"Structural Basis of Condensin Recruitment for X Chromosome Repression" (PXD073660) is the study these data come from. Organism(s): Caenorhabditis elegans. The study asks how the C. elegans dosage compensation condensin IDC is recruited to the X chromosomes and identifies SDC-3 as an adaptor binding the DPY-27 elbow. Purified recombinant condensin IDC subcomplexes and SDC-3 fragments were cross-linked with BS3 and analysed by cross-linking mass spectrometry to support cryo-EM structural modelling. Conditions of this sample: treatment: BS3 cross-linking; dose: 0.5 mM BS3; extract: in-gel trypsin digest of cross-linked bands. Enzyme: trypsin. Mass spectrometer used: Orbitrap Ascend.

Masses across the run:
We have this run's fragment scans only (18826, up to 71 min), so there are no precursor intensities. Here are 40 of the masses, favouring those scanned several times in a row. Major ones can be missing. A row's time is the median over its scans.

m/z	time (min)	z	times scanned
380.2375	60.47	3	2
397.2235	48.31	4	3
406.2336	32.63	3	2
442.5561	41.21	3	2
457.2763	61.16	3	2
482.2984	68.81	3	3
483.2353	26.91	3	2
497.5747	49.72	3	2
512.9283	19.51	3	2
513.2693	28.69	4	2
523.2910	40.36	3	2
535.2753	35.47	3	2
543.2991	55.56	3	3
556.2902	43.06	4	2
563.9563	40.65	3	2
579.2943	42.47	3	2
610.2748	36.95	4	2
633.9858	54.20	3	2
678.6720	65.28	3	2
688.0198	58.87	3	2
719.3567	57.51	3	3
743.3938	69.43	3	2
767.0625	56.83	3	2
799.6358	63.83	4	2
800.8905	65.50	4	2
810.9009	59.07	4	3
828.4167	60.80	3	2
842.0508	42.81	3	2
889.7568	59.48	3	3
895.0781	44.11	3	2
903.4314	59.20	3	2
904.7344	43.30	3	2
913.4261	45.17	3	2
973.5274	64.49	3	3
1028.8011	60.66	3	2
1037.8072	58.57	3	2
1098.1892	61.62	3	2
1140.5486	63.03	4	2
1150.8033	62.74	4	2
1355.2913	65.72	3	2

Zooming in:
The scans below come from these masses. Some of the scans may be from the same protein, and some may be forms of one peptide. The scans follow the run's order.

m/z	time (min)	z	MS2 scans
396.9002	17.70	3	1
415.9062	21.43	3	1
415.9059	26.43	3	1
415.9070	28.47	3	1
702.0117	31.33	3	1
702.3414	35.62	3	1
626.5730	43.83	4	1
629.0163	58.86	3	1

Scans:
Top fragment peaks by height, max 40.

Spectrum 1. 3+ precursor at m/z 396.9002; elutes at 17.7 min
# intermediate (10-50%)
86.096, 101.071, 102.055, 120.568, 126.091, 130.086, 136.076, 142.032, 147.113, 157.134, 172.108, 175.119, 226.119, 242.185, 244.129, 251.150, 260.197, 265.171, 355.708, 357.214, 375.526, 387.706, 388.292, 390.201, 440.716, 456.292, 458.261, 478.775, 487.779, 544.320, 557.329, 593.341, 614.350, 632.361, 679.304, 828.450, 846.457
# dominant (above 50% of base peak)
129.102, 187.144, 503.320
Proposed peptide: TLKDVEDKIK, almost certain
Marked peaks:
86.096,imm. L/I
102.055,imm. E
129.102,y1-H2O
130.086,y1-NH3
147.113,y1
187.144,a2
242.185,y2-H2O
244.129,int(KD)
260.197,y2
357.214,y6-H2O 2+
388.292,y3
458.261,b4
478.775,y8-H2O 2+
487.779,y8 2+
503.320,y4
544.320,y9 2+
557.329,b5
614.350,y5-H2O
632.361,y5
828.450,y7-H2O
846.457,y7

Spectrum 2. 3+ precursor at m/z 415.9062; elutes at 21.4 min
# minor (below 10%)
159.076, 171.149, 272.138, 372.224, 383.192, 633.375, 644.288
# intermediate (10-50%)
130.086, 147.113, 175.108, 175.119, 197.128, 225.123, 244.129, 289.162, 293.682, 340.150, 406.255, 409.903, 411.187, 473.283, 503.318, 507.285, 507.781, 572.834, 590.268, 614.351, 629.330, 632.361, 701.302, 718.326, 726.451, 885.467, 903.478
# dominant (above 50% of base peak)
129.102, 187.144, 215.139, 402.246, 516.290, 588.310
Compared with scan 1, the neutral mass is about 57.02 Da heavier. Recurring here: that scan's y1, y4 and y5. Shifted by that mass, divided by the ion's charge: that scan's b5 to 614.351, y7 to 903.478, y8 2+ to 516.290, y9 2+ to 572.834.
Proposed peptide: TLKD(cam)VEDKIK, more likely than not
Marked peaks:
129.102,y1-H2O
130.086,y1-NH3
147.113,y1
187.144,a2
197.128,b2-H2O
215.139,b2
244.129,int(DK)
409.903,parent-H2O 3+
503.318,y4
507.285,y8-H2O 2+
507.781,y8-NH3 2+
516.290,y8 2+
572.834,y9 2+
614.351,b5
632.361,y5
885.467,y7-H2O
903.478,y7

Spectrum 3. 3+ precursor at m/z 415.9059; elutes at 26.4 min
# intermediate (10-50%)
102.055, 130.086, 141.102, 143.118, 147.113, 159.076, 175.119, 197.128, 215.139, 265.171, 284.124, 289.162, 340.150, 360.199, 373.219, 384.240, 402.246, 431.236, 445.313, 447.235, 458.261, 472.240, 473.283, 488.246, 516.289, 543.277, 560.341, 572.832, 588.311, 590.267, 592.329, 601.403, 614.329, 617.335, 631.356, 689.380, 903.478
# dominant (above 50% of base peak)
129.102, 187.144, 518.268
Against scan 1, this peptide measures about 57.02 Da heavier. The peaks in common include scan 1's b4 and y1. Moved by the same mass, divided by the ion's charge: that scan's y3 to 445.313, y4 to 560.341, y5 to 689.380, y7 to 903.478, y8 2+ to 516.289.
Proposed peptide: TLKDVEDK(cam)IK, more likely than not
Marked peaks:
102.055,imm. E
129.102,y1-H2O
130.086,y1-NH3
147.113,y1
187.144,a2
197.128,b2-H2O
215.139,b2
445.313,y3
458.261,b4
472.240,int(KDVE)
516.289,y8 2+
543.277,int(EDK(cam)I)
560.341,y4
572.832,y9 2+
689.380,y5
903.478,y7

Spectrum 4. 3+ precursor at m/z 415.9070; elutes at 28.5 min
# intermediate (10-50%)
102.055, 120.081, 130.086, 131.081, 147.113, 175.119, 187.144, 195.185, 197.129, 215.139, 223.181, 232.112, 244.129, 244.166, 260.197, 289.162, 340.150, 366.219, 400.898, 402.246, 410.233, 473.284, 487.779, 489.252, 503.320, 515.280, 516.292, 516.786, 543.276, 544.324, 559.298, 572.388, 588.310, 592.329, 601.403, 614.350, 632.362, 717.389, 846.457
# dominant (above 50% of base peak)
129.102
Against scan 1, the neutral mass is about 57.02 Da heavier. Recurring here: scan 1's y1, y2, y4, y5 and y7. Shifted by that mass, divided by the ion's charge: that scan's b4 to 515.280, b5 to 614.350, y8 2+ to 516.292.
Proposed peptide: TLK(cam)DVEDKIK, more likely than not / (cam)-TLKDVEDKIK, less likely
Too few site-determining ions to place the modification firmly.
Marked peaks under the best match:
102.055,imm. E
129.102,y1-H2O
130.086,y1-NH3
147.113,y1
187.144,a2
197.129,b2-H2O
215.139,b2
260.197,y2
366.219,y6 2+
410.233,parent-NH3 3+
503.320,y4
515.280,b4
516.292,y8 2+
614.350,b5
632.362,y5
846.457,y7

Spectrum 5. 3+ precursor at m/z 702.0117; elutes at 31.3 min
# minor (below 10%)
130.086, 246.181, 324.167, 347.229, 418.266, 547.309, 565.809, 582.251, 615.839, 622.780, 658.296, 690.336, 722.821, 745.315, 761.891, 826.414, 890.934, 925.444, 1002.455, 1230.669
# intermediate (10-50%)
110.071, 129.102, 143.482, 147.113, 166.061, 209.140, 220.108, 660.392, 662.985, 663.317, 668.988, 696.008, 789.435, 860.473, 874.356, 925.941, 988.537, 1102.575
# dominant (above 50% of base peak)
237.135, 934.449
Proposed peptide: VHSEEYEKNQAEIEATVK, almost certain
Marked peaks:
110.071,imm. H
129.102,y1-H2O
130.086,y1-NH3
147.113,y1
209.140,a2
237.135,b2
246.181,y2
324.167,b3
347.229,y3
418.266,y4
547.309,y5
582.251,b5
615.839,y11 2+
622.780,b10 2+
658.296,b11 2+
660.392,y6
668.988,y17 3+
696.008,parent-H2O 3+
722.821,b12 2+
745.315,b6
761.891,y13 2+
789.435,y7
826.414,y14 2+
860.473,y8
874.356,b7
890.934,y15 2+
925.444,y16-H2O 2+
925.941,y16-NH3 2+
934.449,y16 2+
988.537,y9
1002.455,b8
1102.575,y10
1230.669,y11

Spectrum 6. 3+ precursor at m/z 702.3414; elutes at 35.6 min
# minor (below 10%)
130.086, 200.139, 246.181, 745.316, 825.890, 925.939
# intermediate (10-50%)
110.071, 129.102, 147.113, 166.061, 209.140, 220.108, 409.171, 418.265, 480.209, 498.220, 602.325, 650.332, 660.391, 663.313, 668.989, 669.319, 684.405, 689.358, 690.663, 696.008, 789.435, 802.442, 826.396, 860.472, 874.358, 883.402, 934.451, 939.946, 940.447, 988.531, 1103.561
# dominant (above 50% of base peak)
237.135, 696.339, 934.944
Against scan 5, the neutral mass is about 0.99 Da heavier. The peaks in common include scan 5's b7, y1, y2, y4, y6, y7, y8 and y9. Moved by the same mass, divided by the ion's charge: that scan's y10 to 1103.561, y16 2+ to 934.944, y17 3+ to 669.319.
Proposed peptide: VHSEEYEKN(deam)QAEIEATVK, highly likely
Marked peaks:
110.071,imm. H
129.102,y1-H2O
130.086,y1-NH3
147.113,y1
209.140,a2
237.135,b2
246.181,y2
418.265,y4
660.391,y6
669.319,y17 3+
696.339,parent-H2O 3+
745.316,b6
789.435,y7
860.472,y8
874.358,b7
925.939,y16-H2O 2+
934.944,y16 2+
988.531,y9
1103.561,y10

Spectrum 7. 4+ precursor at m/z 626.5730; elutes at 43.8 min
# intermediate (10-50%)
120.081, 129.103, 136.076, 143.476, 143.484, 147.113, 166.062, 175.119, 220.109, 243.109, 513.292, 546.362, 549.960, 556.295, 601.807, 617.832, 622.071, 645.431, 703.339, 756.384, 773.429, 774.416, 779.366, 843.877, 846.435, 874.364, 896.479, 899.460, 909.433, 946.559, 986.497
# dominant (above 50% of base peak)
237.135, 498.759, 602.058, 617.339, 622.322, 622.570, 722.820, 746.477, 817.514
Proposed peptide: VHSEEYEKNQAEIEATVK(cam)TLK, about even
Marked peaks:
129.103,y1-H2O
136.076,imm. Y
147.113,y1
237.135,b2
243.109,int(NQ)
546.362,y4
601.807,y20 4+
602.058,y20 4+ isotope
622.071,parent-H2O 4+
622.322,parent-NH3 4+
622.570,parent-NH3 4+ isotope
645.431,y5
722.820,b12 2+
746.477,y6
756.384,y19 3+
779.366,b13 2+
817.514,y7
874.364,b7
946.559,y8

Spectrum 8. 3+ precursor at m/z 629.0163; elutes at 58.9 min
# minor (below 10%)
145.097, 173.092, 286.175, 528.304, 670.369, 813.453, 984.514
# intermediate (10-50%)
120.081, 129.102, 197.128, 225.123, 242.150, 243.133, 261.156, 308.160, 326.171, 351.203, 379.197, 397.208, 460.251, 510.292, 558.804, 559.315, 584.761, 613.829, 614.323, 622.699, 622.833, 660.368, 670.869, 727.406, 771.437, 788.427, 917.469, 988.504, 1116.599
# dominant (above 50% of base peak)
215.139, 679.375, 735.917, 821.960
Proposed peptide: ELTALLQKAEQTVAQNK, almost certain
Marked peaks:
129.102,y1-H2O
145.097,int(TA-CO)
173.092,int(TA)
215.139,a2
225.123,b2-H2O
242.150,int(LQ)
243.133,b2
261.156,y2
286.175,int(LTA)
326.171,b3-H2O
397.208,b4-H2O
460.251,y4
510.292,b5-H2O
528.304,b5
558.804,y10 2+
559.315,y5
613.829,y11-H2O 2+
614.323,y11-NH3 2+
622.833,y11 2+
660.368,y6
670.369,y12-H2O 2+
670.869,y12-H2O 2+ isotope
679.375,y12 2+
727.406,y13-NH3 2+
735.917,y13 2+
771.437,y14 2+
788.427,y7
813.453,y15-NH3 2+
821.960,y15 2+
917.469,y8
988.504,y9
1116.599,y10

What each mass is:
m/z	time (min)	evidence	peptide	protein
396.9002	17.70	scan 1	TLKDVEDKIK	mix-1
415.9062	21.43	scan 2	TLKD(cam)VEDKIK (uncertain)	mix-1, if the peptide is right
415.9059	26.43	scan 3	TLKDVEDK(cam)IK (uncertain)	mix-1, if the peptide is right
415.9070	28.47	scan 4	TLK(cam)DVEDKIK (uncertain)	mix-1, if the peptide is right
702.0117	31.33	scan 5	VHSEEYEKNQAEIEATVK	mix-1
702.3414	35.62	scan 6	VHSEEYEKN(deam)QAEIEATVK	mix-1
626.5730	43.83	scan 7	VHSEEYEKNQAEIEATVK(cam)TLK (only a guess)	mix-1, if the peptide is right
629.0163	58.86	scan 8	ELTALLQKAEQTVAQNK	mix-1

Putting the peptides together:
- Scans 1, 5, 6 and 8: 3 peptides of Mitotic chromosome and X-chromosome-associated protein mix-1 (mix-1, Q09591). These scans cover residues 762-789 and 808-824 of its 1244 residues. Scans 2, 3, 4 and 7 may belong here too.